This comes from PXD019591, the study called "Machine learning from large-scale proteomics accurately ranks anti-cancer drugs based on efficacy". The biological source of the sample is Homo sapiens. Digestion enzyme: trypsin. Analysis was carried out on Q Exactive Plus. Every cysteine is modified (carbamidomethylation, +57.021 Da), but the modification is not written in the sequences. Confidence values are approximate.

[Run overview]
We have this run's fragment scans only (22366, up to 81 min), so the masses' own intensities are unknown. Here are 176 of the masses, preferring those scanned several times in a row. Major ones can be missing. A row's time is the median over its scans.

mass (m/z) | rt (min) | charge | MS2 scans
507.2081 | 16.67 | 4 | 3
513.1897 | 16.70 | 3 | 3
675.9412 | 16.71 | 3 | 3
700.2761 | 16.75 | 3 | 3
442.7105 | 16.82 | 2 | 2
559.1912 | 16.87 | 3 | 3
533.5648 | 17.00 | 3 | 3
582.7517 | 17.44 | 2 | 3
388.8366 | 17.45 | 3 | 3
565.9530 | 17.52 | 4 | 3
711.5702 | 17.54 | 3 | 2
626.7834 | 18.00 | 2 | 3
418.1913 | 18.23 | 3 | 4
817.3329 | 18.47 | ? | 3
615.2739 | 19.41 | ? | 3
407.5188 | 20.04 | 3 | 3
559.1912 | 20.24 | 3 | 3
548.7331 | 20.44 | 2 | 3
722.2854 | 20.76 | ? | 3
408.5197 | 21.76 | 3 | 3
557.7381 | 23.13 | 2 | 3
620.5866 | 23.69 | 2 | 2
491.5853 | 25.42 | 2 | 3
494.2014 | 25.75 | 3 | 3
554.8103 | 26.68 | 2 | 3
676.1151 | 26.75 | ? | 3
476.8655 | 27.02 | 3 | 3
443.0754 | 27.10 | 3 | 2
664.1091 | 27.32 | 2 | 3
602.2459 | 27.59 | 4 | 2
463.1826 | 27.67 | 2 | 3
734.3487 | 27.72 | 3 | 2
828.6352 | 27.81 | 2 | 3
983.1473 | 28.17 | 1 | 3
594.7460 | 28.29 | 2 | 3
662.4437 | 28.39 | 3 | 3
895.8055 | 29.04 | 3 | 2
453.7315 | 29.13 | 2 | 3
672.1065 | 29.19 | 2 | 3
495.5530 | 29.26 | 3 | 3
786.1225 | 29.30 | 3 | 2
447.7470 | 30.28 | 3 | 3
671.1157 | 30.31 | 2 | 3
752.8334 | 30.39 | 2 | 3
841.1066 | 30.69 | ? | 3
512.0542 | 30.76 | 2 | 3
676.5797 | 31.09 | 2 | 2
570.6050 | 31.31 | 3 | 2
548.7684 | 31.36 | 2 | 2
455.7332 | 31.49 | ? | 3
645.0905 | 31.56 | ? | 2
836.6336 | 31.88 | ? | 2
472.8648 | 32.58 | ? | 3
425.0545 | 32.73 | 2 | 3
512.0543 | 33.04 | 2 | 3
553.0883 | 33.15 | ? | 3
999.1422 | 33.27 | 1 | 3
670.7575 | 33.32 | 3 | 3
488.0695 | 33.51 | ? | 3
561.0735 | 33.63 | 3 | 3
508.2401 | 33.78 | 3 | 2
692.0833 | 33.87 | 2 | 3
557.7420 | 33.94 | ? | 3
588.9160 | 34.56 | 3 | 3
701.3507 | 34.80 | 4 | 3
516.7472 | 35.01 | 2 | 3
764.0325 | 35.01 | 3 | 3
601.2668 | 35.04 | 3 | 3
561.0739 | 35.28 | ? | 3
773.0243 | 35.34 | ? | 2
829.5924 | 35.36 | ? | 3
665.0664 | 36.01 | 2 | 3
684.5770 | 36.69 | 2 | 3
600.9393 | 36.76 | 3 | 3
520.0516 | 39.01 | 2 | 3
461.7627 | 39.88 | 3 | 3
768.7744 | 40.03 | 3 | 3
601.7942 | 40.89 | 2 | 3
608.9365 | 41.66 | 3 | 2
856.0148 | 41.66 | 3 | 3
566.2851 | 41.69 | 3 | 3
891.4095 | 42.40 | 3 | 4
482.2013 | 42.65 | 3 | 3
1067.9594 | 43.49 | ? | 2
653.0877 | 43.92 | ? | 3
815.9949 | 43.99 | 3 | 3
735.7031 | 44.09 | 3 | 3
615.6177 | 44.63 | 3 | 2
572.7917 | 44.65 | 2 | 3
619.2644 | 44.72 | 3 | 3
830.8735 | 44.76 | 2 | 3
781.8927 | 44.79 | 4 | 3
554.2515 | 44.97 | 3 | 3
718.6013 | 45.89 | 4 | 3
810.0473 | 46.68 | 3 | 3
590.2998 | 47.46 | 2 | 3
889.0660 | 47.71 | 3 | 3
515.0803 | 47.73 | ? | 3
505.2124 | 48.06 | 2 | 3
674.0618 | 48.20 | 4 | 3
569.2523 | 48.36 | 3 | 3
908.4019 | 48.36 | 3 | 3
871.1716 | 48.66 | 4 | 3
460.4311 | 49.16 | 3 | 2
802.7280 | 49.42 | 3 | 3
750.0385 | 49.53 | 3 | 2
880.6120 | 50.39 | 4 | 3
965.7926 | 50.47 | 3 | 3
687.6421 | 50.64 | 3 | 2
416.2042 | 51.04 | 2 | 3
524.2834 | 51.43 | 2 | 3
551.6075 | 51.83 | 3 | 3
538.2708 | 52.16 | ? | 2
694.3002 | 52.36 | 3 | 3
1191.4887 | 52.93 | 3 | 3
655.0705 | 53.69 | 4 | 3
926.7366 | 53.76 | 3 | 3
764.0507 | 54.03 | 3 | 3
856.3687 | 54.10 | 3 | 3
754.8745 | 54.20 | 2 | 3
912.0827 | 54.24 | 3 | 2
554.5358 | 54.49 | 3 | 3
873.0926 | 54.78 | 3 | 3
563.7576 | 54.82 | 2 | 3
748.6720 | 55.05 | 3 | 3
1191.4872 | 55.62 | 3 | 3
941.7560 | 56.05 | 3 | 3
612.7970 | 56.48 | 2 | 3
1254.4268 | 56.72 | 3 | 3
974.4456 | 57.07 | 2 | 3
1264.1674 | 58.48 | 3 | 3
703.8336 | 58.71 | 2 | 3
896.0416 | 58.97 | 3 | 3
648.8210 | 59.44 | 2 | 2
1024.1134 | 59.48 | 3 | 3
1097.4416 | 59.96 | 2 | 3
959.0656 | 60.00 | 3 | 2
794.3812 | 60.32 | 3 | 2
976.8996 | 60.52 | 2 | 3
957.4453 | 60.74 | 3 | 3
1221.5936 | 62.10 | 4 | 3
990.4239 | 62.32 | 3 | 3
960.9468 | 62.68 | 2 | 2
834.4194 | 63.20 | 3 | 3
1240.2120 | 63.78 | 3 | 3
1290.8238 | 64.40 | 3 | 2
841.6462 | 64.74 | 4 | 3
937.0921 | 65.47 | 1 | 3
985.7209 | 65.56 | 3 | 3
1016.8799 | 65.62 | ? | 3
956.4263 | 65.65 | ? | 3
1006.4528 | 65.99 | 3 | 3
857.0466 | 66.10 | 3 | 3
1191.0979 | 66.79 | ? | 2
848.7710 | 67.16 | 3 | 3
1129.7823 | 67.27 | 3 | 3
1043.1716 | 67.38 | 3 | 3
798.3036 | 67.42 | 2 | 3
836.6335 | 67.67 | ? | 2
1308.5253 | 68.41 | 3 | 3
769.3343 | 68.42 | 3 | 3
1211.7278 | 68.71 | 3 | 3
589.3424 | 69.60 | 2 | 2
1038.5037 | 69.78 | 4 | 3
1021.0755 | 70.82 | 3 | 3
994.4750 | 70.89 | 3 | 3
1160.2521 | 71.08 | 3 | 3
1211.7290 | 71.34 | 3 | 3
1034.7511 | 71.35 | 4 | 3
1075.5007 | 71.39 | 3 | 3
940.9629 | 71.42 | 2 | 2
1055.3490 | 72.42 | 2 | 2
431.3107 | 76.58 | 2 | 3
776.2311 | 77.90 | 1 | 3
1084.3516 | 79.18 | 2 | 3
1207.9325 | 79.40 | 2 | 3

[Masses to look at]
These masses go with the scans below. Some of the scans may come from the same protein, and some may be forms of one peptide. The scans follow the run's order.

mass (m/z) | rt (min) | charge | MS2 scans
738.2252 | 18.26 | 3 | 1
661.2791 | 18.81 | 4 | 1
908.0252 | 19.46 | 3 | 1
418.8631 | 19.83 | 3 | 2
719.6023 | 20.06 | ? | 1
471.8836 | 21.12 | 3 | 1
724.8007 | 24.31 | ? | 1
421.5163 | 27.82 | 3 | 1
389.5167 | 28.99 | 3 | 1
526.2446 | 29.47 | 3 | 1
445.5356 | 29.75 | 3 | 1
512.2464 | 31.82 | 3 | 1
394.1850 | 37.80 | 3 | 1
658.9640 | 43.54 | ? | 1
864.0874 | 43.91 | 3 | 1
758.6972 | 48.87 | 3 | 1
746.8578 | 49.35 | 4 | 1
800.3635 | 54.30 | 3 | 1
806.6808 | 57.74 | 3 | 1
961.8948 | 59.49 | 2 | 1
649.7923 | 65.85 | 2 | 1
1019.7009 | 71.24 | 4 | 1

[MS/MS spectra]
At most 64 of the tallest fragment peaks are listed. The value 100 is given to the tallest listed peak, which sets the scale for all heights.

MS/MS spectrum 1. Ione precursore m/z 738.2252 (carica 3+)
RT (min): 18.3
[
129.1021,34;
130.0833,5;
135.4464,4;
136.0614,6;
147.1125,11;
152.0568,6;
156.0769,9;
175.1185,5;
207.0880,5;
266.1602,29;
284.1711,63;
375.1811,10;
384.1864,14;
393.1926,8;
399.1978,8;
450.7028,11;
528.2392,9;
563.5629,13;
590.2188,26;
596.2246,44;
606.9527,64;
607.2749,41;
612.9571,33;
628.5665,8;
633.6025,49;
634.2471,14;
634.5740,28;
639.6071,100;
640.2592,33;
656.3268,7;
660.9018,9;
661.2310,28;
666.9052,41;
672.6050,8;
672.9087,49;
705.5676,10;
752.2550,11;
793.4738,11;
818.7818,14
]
Proposed sequence: DDS(+79.97)HS(+79.97)AEDS(+79.97)EDEKEDHK
P(correct): 75%
Source protein: Nuclear ubiquitous casein and cyclin-dependent kinase substrate 1 (NUCKS1, Q9H1E3), if the peptide is right
Matched peaks: 147.1125 -> y1, 284.1711 -> y2, 399.1978 -> y3, 528.2392 -> y4, 393.1926 -> y6(2+), 450.7028 -> y7(2+), 129.1021 -> y1-18, 266.1602 -> y2-18, 384.1864 -> y6-18(2+), 705.5676 -> p-98(3+)

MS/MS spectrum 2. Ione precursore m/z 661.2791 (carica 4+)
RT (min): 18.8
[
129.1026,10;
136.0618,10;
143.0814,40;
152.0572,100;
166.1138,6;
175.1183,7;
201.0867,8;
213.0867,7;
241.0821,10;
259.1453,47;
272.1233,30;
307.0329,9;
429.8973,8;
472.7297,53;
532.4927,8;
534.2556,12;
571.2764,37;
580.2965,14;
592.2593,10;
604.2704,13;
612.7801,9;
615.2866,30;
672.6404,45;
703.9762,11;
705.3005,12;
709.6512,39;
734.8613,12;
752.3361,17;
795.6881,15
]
Proposed sequence: AAEEQGDDQDS(+79.97)EKSKPAGSDGERR
P(correct): 85%
Source protein: Heterogeneous nuclear ribonucleoprotein U-like protein 2 (HNRNPUL2, Q1KMD3)
Matched peaks: 175.1183 -> y1, 166.1138 -> y2(2+), 259.1453 -> y4(2+), 472.7297 -> y9(2+), 580.2965 -> y11(2+), 429.8973 -> y12(3+), 705.3005 -> y19(3+), 143.0814 -> b2, 272.1233 -> b3, 615.2866 -> y5-17

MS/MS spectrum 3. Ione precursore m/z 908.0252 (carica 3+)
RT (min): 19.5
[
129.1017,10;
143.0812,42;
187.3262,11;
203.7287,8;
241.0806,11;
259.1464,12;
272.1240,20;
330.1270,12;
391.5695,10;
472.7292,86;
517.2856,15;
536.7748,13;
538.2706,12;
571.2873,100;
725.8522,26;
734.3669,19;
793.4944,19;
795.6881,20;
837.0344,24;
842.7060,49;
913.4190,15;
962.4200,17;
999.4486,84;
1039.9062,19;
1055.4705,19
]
Compared with scan 2, the neutral mass is about 79.97 Da heavier. The peaks in common include that scan's b2, b3, y4(2+) and y9(2+).
Proposed sequence: AAEEQGDDQDS(+79.97)EKS(+79.97)KPAGSDGERR
P(correct): 85%
Source protein: Heterogeneous nuclear ribonucleoprotein U-like protein 2 (HNRNPUL2, Q1KMD3)
Matched peaks: 517.2856 -> y4, 259.1464 -> y4(2+), 472.7292 -> y9(2+), 536.7748 -> y10(2+), 143.0812 -> b2, 272.1240 -> b3, 571.2873 -> y11-98(2+), 962.4200 -> y17-98(2+), 330.1270 -> int AEE

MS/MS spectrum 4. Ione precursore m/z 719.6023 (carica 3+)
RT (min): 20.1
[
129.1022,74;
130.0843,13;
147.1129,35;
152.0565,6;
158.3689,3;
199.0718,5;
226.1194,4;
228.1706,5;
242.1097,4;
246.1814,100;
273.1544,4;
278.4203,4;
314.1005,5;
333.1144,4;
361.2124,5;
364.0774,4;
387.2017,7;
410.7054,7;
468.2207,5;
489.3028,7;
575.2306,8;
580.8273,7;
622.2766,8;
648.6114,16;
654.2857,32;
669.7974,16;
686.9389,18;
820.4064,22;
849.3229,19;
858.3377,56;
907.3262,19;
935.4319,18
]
Proposed sequence: SGKNS(+79.97)QEDS(+79.97)EDSEDKDVK
P(correct): 85%
Source protein: Nuclear ubiquitous casein and cyclin-dependent kinase substrate 1 (NUCKS1, Q9H1E3)
Matched peaks: 147.1129 -> y1, 246.1814 -> y2, 361.2124 -> y3, 489.3028 -> y4, 820.4064 -> y7, 410.7054 -> y7(2+), 935.4319 -> y8, 468.2207 -> y8(2+), 273.1544 -> b3, 387.2017 -> b4, 129.1022 -> y1-18, 130.0843 -> y1-17, 228.1706 -> y2-18, 333.1144 -> b6-17(2+), 907.3262 -> b16-98(2+), 686.9389 -> p-98(3+)

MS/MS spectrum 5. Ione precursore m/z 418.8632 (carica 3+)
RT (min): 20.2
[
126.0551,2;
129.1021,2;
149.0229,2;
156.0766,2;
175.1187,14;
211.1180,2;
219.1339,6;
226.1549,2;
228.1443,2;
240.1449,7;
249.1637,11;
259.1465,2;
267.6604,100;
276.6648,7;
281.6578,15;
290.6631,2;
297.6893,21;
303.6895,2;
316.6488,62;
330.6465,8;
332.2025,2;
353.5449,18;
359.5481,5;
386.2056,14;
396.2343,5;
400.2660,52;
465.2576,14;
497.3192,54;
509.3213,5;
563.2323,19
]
Proposed sequence: ARS(+79.97)VS(+79.97)PPPKR
P(correct): 99%
Source protein: Serine/arginine-rich splicing factor 6 (SRSF6, Q13247)
Matched peaks: 175.1187 -> y1, 400.2660 -> y3, 497.3192 -> y4, 249.1637 -> y4(2+), 297.6893 -> y5(2+), 228.1443 -> b2, 332.2025 -> y6-98(2+), 211.1180 -> b2-17, 396.2343 -> b4-98, 563.2323 -> b5-98, 330.6465 -> b6-98(2+), 386.2056 -> p-98(3+), 226.1549 -> int PK

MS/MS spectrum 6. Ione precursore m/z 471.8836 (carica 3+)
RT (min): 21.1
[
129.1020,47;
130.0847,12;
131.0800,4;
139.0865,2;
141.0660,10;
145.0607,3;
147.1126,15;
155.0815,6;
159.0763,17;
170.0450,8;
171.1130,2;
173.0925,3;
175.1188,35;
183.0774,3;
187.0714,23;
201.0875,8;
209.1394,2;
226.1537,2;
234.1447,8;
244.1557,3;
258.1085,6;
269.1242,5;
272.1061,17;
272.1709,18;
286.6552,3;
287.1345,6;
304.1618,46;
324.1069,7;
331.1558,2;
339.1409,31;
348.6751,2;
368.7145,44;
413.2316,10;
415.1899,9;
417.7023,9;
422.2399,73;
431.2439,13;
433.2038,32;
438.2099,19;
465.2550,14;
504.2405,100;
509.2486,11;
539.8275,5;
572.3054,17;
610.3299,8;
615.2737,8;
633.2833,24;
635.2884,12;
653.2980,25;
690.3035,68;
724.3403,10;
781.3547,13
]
Proposed sequence: GSHISQGNEAEER
P(correct): 85%
Also possible: GSHISQNGEAEER 5%
These differ by one swap of neighbours.
Source protein: BRCA1-A complex subunit RAP80 (UIMC1, Q96RL1)
Matched peaks, assuming the first: 175.1188 -> y1, 304.1618 -> y2, 433.2038 -> y3, 504.2405 -> y4, 633.2833 -> y5, 635.2884 -> y11(2+), 145.0607 -> b2, 781.3547 -> b8, 287.1345 -> y2-17, 415.1899 -> y3-18, 615.2737 -> y5-18

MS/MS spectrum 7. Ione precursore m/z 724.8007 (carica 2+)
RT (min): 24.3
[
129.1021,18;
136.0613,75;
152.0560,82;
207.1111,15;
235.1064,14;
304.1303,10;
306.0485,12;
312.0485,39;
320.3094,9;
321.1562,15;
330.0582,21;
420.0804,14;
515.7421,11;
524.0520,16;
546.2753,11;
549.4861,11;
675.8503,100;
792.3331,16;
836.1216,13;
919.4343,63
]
Proposed sequence: SFS(+79.97)QPEAGGSHHK
P(correct): 70%
Also possible: S(+79.97)FSQPEAGGSHHK 15%
Localization is not certain.
Source protein: Heterogeneous nuclear ribonucleoprotein L-like (HNRNPLL, Q8WVV9)
Matched peaks, assuming the first: 919.4343 -> y9, 235.1064 -> b2, 129.1021 -> y1-18, 515.7421 -> y10-17(2+), 304.1303 -> b3-98, 207.1111 -> a2

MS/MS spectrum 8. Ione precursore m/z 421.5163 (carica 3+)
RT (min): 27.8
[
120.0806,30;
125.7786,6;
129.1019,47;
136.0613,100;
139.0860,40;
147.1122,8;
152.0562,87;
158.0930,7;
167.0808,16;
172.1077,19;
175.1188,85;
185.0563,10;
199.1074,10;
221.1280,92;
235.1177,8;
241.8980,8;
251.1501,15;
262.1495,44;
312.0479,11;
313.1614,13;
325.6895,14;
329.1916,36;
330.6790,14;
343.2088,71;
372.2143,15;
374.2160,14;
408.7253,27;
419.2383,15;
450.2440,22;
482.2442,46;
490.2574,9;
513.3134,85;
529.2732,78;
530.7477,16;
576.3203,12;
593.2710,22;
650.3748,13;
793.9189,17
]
Proposed sequence: SNM(+15.99)S(+79.97)PHGLPAR
P(correct): 99%
Source protein: Metastasis-associated protein MTA1 (MTA1, Q13330)
Matched peaks: 175.1188 -> y1, 343.2088 -> y3, 172.1077 -> y3(2+), 513.3134 -> y5, 650.3748 -> y6, 325.6895 -> y6(2+), 374.2160 -> y7(2+), 158.0930 -> y1-17, 408.7253 -> y8-98(2+), 482.2442 -> y9-98(2+), 185.0563 -> b2-17

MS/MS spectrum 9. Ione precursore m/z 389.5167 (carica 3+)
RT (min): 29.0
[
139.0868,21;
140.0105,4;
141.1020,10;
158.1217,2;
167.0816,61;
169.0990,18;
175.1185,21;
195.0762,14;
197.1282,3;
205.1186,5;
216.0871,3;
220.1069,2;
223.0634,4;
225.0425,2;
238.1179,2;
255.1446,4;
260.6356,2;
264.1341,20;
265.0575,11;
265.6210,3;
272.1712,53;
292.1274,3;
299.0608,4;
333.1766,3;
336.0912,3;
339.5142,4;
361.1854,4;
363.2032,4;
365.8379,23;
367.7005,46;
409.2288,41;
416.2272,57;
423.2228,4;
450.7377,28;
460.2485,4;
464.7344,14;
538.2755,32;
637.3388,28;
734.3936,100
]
Proposed sequence: APS(+79.97)PPVEHPR
P(correct): 99%
Source protein: Proline and serine-rich protein 2 (PROSER2, Q86WR7)
Matched peaks: 175.1185 -> y1, 272.1712 -> y2, 409.2288 -> y3, 205.1186 -> y3(2+), 538.2755 -> y4, 637.3388 -> y5, 734.3936 -> y6, 367.7005 -> y6(2+), 416.2272 -> y7(2+), 365.8379 -> y9(3+), 169.0990 -> b2, 336.0912 -> b3, 255.1446 -> y2-17, 260.6356 -> y4-18(2+), 450.7377 -> y8-98(2+), 238.1179 -> b3-98, 141.1020 -> a2, 197.1282 -> int PV, 265.0575 -> int PS(+79.97), 423.2228 -> int PPVE

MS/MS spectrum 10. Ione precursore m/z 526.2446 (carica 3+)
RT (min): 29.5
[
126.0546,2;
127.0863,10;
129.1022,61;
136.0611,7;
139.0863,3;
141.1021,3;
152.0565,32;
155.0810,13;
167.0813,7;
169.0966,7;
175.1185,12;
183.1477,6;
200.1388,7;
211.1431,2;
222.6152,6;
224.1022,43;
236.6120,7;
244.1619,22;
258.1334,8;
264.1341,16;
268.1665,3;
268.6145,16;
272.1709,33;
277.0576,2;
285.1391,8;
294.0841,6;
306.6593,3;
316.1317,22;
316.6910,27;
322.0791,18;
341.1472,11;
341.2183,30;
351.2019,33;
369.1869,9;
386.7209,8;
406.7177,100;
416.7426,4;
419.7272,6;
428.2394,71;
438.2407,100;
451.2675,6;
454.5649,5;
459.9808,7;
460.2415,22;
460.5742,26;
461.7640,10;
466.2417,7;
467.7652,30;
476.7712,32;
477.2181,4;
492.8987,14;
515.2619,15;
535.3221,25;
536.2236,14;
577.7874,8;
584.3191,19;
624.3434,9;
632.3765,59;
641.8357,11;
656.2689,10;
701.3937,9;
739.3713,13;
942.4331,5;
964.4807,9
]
Proposed sequence: AKPAM(+15.99)PQDSVPS(+79.97)PR
P(correct): 99%
Source protein: ATP-citrate synthase (ACLY, P53396)
Matched peaks: 175.1185 -> y1, 272.1709 -> y2, 536.2236 -> y4, 268.6145 -> y4(2+), 200.1388 -> b2, 515.2619 -> b5, 258.1334 -> b5(2+), 306.6593 -> b6(2+), 942.4331 -> b9, 438.2407 -> y4-98, 624.3434 -> y6-98, 739.3713 -> y7-98, 964.4807 -> y9-98, 351.2019 -> b4-17, 451.2675 -> b5-64, 316.1317 -> int PAM(+15.99), 341.1472 -> int PQD, 656.2689 -> int PAM(+15.99)PQD

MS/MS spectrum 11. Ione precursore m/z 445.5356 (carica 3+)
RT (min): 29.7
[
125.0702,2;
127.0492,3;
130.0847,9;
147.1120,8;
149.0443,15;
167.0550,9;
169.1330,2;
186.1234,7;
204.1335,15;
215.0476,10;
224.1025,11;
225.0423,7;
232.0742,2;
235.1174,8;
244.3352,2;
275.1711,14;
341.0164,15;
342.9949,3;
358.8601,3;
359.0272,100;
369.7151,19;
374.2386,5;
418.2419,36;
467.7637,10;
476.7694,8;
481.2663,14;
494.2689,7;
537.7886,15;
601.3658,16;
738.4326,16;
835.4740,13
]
Proposed sequence: ACS(+79.97)TPHVQVAGK
P(correct): 80%
Also possible: ACST(+79.97)PHVQVAGK 20%
Localization is not certain.
Source protein: Rho GTPase-activating protein 6 (ARHGAP6, O43182)
Matched peaks, assuming the first: 147.1120 -> y1, 204.1335 -> y2, 275.1711 -> y3, 374.2386 -> y4, 601.3658 -> y6, 369.7151 -> y7(2+), 835.4740 -> y8, 418.2419 -> y8(2+), 232.0742 -> b2, 130.0847 -> y1-17, 186.1234 -> y2-18

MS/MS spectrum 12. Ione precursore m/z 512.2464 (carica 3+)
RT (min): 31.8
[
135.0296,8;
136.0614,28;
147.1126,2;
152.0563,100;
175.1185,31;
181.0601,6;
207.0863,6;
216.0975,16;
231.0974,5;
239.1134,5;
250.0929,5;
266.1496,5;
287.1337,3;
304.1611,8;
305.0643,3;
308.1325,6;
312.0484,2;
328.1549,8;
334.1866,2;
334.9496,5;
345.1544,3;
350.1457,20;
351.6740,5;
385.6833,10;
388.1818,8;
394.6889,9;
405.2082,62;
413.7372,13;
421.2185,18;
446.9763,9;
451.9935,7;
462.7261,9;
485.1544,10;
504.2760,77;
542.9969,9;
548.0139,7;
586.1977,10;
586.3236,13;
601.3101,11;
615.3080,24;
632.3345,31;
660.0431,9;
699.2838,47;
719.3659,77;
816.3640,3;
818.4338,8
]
Proposed sequence: ITHS(+79.97)PTVSQVTER
P(correct): 85%
Also possible: IT(+79.97)HSPTVSQVTER 10%
Localization is not certain.
Source protein: Ankyrin-1 (ANK1, P16157)
Matched peaks, assuming the first: 175.1185 -> y1, 304.1611 -> y2, 405.2082 -> y3, 504.2760 -> y4, 632.3345 -> y5, 719.3659 -> y6, 818.4338 -> y7, 816.3640 -> b7, 287.1337 -> y2-17, 388.1818 -> y3-17, 615.3080 -> y5-17, 351.6740 -> y6-17(2+), 334.1866 -> b3-18, 421.2185 -> b4-98, 699.2838 -> b6-18, 350.1457 -> b6-18(2+), 216.0975 -> int SQ, 231.0974 -> int TE, 239.1134 -> int TH, 305.0643 -> int HS(+79.97)

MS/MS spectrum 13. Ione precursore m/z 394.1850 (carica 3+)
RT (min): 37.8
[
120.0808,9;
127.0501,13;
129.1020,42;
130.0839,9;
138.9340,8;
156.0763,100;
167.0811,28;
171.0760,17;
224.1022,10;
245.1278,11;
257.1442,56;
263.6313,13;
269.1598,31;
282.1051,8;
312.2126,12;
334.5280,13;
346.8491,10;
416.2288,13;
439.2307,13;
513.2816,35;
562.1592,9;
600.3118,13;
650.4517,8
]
Proposed sequence: no peptide assigned

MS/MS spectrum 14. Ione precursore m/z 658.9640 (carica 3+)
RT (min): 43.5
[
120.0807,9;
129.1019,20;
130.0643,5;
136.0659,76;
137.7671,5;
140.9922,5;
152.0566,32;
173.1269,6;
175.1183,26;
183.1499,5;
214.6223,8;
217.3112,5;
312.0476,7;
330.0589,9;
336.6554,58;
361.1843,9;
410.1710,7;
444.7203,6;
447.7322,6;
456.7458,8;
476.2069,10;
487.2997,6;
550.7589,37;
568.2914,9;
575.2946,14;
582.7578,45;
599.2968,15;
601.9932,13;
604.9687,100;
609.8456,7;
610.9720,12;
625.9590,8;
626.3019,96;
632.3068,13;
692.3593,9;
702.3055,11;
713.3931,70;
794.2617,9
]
Proposed sequence: RRDEDM(+15.99)LYS(+79.97)PELAQR
P(correct): 90%
Source protein: WW domain-binding protein 11 (WBP11, Q9Y2W2)
Matched peaks: 175.1183 -> y1, 487.2997 -> y4, 713.3931 -> y6, 214.6223 -> b3(2+), 336.6554 -> b5(2+), 410.1710 -> b6(2+), 582.7578 -> b9-98(2+), 626.3019 -> p-98(3+)

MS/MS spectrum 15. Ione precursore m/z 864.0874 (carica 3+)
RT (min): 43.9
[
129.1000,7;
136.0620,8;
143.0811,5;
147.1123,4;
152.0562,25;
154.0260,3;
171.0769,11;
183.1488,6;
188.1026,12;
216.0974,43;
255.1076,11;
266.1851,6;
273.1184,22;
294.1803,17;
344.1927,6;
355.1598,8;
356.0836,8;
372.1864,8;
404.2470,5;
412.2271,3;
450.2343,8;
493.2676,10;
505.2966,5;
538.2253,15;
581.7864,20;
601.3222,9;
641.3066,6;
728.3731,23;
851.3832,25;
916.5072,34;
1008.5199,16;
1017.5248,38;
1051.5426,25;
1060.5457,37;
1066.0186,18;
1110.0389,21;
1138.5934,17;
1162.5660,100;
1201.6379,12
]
Proposed sequence: NTGVSPASRPS(+79.97)PGTPTSPSNLTSGLK
P(correct): 55%
Also possible: NTGVSPASRPSPGT(+79.97)PTSPSNLTSGLK 20%; NTGVSPAS(+79.97)RPSPGTPTSPSNLTSGLK 10%
Localization is not certain.
Source protein: Regulation of nuclear pre-mRNA domain-containing protein 2 (RPRD2, Q5VT52)
Matched peaks, assuming the first: 147.1123 -> y1, 404.2470 -> y4, 505.2966 -> y5, 916.5072 -> y9, 1201.6379 -> y12, 601.3222 -> y12(2+), 1110.0389 -> y22(2+), 216.0974 -> b2, 273.1184 -> b3, 372.1864 -> b4, 493.2676 -> y10-18(2+), 1017.5248 -> y21-98(2+), 255.1076 -> b3-18, 355.1598 -> b4-17, 188.1026 -> a2, 344.1927 -> a4, 412.2271 -> int PASR

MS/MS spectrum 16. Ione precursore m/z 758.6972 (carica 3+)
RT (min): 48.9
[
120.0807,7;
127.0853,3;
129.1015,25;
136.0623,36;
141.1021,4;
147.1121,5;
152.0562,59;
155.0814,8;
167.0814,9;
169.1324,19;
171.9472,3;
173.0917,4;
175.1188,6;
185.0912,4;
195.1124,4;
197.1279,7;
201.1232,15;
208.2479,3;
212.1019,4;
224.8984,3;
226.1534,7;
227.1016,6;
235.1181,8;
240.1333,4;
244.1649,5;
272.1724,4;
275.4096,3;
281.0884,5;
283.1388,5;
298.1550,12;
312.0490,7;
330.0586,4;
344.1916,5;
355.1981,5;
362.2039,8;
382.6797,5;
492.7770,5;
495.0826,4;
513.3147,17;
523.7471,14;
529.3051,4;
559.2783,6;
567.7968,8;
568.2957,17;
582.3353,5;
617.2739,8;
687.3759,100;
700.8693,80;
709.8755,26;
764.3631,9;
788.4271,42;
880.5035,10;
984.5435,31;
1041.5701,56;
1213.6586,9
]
Proposed sequence: LSPGS(+79.97)GGPEAQTAGPVTPASISGR
P(correct): 75%
Also possible: LS(+79.97)PGSGGPEAQTAGPVTPASISGR 10%
Localization is not certain.
Source protein: Pericentrin (PCNT, O95613)
Matched peaks, assuming the first: 175.1188 -> y1, 687.3759 -> y7, 344.1916 -> y7(2+), 788.4271 -> y8, 984.5435 -> y10, 492.7770 -> y10(2+), 1041.5701 -> y11, 1213.6586 -> y13, 201.1232 -> b2, 355.1981 -> b4, 764.3631 -> b9-98, 212.1019 -> int GGP

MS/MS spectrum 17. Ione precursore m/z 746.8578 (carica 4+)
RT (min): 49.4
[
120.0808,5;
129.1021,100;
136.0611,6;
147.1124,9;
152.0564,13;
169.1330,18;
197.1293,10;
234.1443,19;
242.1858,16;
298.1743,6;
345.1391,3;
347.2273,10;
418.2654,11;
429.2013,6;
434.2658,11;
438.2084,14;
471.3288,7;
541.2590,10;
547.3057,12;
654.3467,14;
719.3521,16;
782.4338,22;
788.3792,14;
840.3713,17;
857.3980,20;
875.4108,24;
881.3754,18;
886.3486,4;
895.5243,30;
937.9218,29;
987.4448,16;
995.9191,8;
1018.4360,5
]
Proposed sequence: IKPVTENLVLSSHTGFCQSS(+79.97)GDEALSK
P(correct): 85%
Source protein: Transcriptional regulator ATRX (ATRX, P46100)
Matched peaks: 147.1124 -> y1, 234.1443 -> y2, 347.2273 -> y3, 418.2654 -> y4, 547.3057 -> y5, 719.3521 -> y7, 886.3486 -> y8, 995.9191 -> y18(2+), 242.1858 -> b2, 782.4338 -> b7, 895.5243 -> b8, 129.1021 -> y1-18, 788.3792 -> y8-98, 875.4108 -> y9-98, 438.2084 -> y9-98(2+), 169.1330 -> int PV-28, 197.1293 -> int PV, 298.1743 -> int PVT, 345.1391 -> int TEN, 541.2590 -> int PVTEN, 654.3467 -> int PVTENL, 120.0808 -> F immonium

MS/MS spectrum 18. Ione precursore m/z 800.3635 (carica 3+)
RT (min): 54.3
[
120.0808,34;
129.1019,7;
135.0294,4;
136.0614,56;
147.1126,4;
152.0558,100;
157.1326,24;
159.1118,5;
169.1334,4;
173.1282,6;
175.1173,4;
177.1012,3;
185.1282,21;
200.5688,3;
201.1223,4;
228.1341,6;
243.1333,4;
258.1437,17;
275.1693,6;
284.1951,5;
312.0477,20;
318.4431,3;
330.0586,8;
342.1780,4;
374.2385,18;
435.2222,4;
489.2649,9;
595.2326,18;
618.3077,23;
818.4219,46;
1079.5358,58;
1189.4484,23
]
Proposed sequence: ALVSS(+79.97)HSDNESLGGFSIEDVQK
P(correct): 30%
Also possible: ALVS(+79.97)SHSDNESLGGFSIEDVQK 30%; ALVSSHS(+79.97)DNESLGGFSIEDVQK 25%; ALVSSHSDNES(+79.97)LGGFSIEDVQK 5%
Localization is not certain.
Source protein: PHD finger protein 6 (PHF6, Q8IWS0)
Matched peaks, assuming the first: 147.1126 -> y1, 275.1693 -> y2, 374.2385 -> y3, 489.2649 -> y4, 618.3077 -> y5, 818.4219 -> y7, 1079.5358 -> y10, 185.1282 -> b2, 284.1951 -> b3, 129.1019 -> y1-18, 258.1437 -> y2-17, 1189.4484 -> b11-18, 595.2326 -> b11-18(2+), 157.1326 -> a2, 173.1282 -> int SL-28, 201.1223 -> int SL, 228.1341 -> int VQ, 243.1333 -> int IE, 120.0808 -> F immonium

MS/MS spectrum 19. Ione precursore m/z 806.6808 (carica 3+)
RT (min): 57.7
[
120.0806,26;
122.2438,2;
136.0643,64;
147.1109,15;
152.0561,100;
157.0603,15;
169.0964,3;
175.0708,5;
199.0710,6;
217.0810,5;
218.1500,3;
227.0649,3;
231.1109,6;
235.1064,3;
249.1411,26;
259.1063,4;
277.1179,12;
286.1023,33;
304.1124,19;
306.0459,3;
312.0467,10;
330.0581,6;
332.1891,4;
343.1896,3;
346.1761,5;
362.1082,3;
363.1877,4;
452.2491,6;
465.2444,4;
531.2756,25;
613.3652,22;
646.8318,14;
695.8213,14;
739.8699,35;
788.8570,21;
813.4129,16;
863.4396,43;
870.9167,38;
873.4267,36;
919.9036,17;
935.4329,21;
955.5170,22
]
Proposed sequence: SSEFEDFWRPPS(+79.97)PSASPASEK
P(correct): 95%
Source protein: Zinc finger protein Gfi-1 (GFI1, Q99684)
Matched peaks: 147.1109 -> y1, 363.1877 -> y3, 531.2756 -> y5, 873.4267 -> y9, 695.8213 -> y13(2+), 788.8570 -> y14(2+), 919.9036 -> y16(2+), 175.0708 -> b2, 304.1124 -> b3, 646.8318 -> y13-98(2+), 739.8699 -> y14-98(2+), 813.4129 -> y15-98(2+), 870.9167 -> y16-98(2+), 935.4329 -> y17-98(2+), 157.0603 -> b2-18, 286.1023 -> b3-18, 169.0964 -> int PA, 199.0710 -> int SE-18, 217.0810 -> int SE, 259.1063 -> int EF-18, 277.1179 -> int EF, 362.1082 -> int PPS(+79.97), 120.0806 -> F immonium

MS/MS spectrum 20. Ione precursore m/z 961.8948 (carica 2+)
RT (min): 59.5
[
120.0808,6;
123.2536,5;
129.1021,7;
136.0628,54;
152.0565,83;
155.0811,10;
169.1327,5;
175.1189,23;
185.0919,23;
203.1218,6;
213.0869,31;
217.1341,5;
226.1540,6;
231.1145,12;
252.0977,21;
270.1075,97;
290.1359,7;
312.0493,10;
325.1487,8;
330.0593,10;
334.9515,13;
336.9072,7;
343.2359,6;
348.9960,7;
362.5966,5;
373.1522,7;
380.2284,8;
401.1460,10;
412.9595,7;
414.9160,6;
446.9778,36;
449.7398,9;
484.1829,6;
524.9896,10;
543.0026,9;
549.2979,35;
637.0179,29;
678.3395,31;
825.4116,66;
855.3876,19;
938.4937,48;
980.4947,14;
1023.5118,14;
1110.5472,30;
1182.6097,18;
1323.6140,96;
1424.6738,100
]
Proposed sequence: DPGMTGS(+79.97)SGDIFESSSLR
P(correct): 55%
Also possible: DPGMTGSS(+79.97)GDIFESSSLR 45%
Localization is not certain.
Source protein: Rho GTPase-activating protein 6 (ARHGAP6, O43182)
Matched peaks, assuming the first: 175.1189 -> y1, 549.2979 -> y5, 678.3395 -> y6, 825.4116 -> y7, 938.4937 -> y8, 1110.5472 -> y10, 213.0869 -> b2, 270.1075 -> b3, 401.1460 -> b4, 1323.6140 -> y13-98, 1424.6738 -> y14-98, 855.3876 -> y17-98(2+), 252.0977 -> b3-18, 484.1829 -> b5-18, 185.0919 -> a2, 373.1522 -> a4, 155.0811 -> int PG, 120.0808 -> F immonium

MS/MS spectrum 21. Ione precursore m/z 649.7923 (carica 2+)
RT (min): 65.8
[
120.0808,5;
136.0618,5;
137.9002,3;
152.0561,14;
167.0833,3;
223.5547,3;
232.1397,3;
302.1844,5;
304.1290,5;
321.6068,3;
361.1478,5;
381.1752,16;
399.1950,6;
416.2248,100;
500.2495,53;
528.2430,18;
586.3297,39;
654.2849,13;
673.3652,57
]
Proposed sequence: (-17.03)-QSIS(+79.97)FSGLPSGR
P(correct): 80%
Also possible: (-17.03)-QS(+79.97)ISFSGLPSGR 5%
Localization is not certain.
Source protein: mRNA decay activator protein ZFP36 (ZFP36, P26651)
Matched peaks, assuming the first: 232.1397 -> y2, 416.2248 -> y4, 586.3297 -> y6, 673.3652 -> y7, 399.1950 -> y4-17, 381.1752 -> b4-98, 528.2430 -> b5-98, 120.0808 -> F immonium

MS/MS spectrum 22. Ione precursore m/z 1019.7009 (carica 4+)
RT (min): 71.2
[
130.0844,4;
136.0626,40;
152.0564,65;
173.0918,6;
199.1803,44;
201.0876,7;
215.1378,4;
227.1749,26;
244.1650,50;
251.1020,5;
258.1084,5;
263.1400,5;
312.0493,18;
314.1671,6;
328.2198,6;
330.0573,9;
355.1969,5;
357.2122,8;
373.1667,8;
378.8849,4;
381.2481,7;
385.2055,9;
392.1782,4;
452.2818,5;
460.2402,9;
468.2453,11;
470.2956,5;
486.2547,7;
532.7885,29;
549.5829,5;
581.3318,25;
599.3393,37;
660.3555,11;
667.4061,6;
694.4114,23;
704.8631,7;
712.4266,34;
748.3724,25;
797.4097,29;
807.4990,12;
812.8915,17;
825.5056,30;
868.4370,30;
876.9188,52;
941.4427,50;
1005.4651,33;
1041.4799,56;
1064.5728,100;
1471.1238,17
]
Proposed sequence: LLTAAELLLDY(+79.97)DTGS(+79.97)EEAEEGAESSQEPVAHTVSEPK
P(correct): 40%
Also possible: LLTAAELLLDYDT(+79.97)GS(+79.97)EEAEEGAESSQEPVAHTVSEPK 40%; LLTAAELLLDY(+79.97)DT(+79.97)GSEEAEEGAESSQEPVAHTVSEPK 20%
Localization is not certain.
Source protein: SAM and SH3 domain-containing protein 3 (SASH3, O75995)
Matched peaks, assuming the first: 244.1650 -> y2, 460.2402 -> y4, 660.3555 -> y6, 797.4097 -> y7, 1064.5728 -> y10, 532.7885 -> y10(2+), 704.8631 -> y13(2+), 748.3724 -> y14(2+), 812.8915 -> y15(2+), 876.9188 -> y17(2+), 941.4427 -> y18(2+), 1041.4799 -> y20(2+), 227.1749 -> b2, 328.2198 -> b3, 470.2956 -> b5, 599.3393 -> b6, 712.4266 -> b7, 825.5056 -> b8, 130.0844 -> y1-17, 355.1969 -> y3-18, 381.2481 -> b4-18, 452.2818 -> b5-18, 581.3318 -> b6-18, 694.4114 -> b7-18, 807.4990 -> b8-18, 199.1803 -> a2, 173.0918 -> int TA, 201.0876 -> int AE, 215.1378 -> int LT, 258.1084 -> int QE, 357.2122 -> int LTAA, 385.2055 -> int AAEL

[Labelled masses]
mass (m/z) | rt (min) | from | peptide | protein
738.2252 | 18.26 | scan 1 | DDS(+79.97)HS(+79.97)AEDS(+79.97)EDEKEDHK (uncertain) | NUCKS1, if the peptide is right
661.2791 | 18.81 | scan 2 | AAEEQGDDQDS(+79.97)EKSKPAGSDGERR | HNRNPUL2
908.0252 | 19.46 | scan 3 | AAEEQGDDQDS(+79.97)EKS(+79.97)KPAGSDGERR | HNRNPUL2
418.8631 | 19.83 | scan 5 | ARS(+79.97)VS(+79.97)PPPKR | SRSF6
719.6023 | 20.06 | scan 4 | SGKNS(+79.97)QEDS(+79.97)EDSEDKDVK | NUCKS1
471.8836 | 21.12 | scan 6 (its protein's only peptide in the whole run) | GSHISQGNEAEER | UIMC1 (rests on one peptide)
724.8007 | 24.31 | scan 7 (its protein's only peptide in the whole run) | SFS(+79.97)QPEAGGSHHK (site uncertain) | HNRNPLL (rests on one peptide)
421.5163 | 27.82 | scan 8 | SNM(+15.99)S(+79.97)PHGLPAR | MTA1
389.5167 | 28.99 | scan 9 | APS(+79.97)PPVEHPR | PROSER2
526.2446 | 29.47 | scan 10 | AKPAM(+15.99)PQDSVPS(+79.97)PR | ACLY
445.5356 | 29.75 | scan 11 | ACS(+79.97)TPHVQVAGK (site uncertain) | ARHGAP6
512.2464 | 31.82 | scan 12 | ITHS(+79.97)PTVSQVTER (site uncertain) | ANK1
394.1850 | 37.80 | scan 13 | not assigned | -
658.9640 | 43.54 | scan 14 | RRDEDM(+15.99)LYS(+79.97)PELAQR | WBP11
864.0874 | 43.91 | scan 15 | NTGVSPASRPS(+79.97)PGTPTSPSNLTSGLK (site uncertain) | RPRD2
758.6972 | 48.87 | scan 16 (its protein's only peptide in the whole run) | LSPGS(+79.97)GGPEAQTAGPVTPASISGR (site uncertain) | PCNT (rests on one peptide)
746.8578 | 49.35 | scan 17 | IKPVTENLVLSSHTGFCQSS(+79.97)GDEALSK | ATRX
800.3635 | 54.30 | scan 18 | ALVSS(+79.97)HSDNESLGGFSIEDVQK (site uncertain) | PHF6
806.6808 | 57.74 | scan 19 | SSEFEDFWRPPS(+79.97)PSASPASEK | GFI1
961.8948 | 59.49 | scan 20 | DPGMTGS(+79.97)SGDIFESSSLR (site uncertain) | ARHGAP6
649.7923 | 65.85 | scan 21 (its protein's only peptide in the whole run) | (-17.03)-QSIS(+79.97)FSGLPSGR (site uncertain) | ZFP36 (rests on one peptide)
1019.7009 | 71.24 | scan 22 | LLTAAELLLDY(+79.97)DTGS(+79.97)EEAEEGAESSQEPVAHTVSEPK (site uncertain) | SASH3

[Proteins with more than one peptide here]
- Scans 11 and 20: 2 peptides of Rho GTPase-activating protein 6 (ARHGAP6, O43182). These scans cover residues 748-765 and 818-829 of its 974 residues.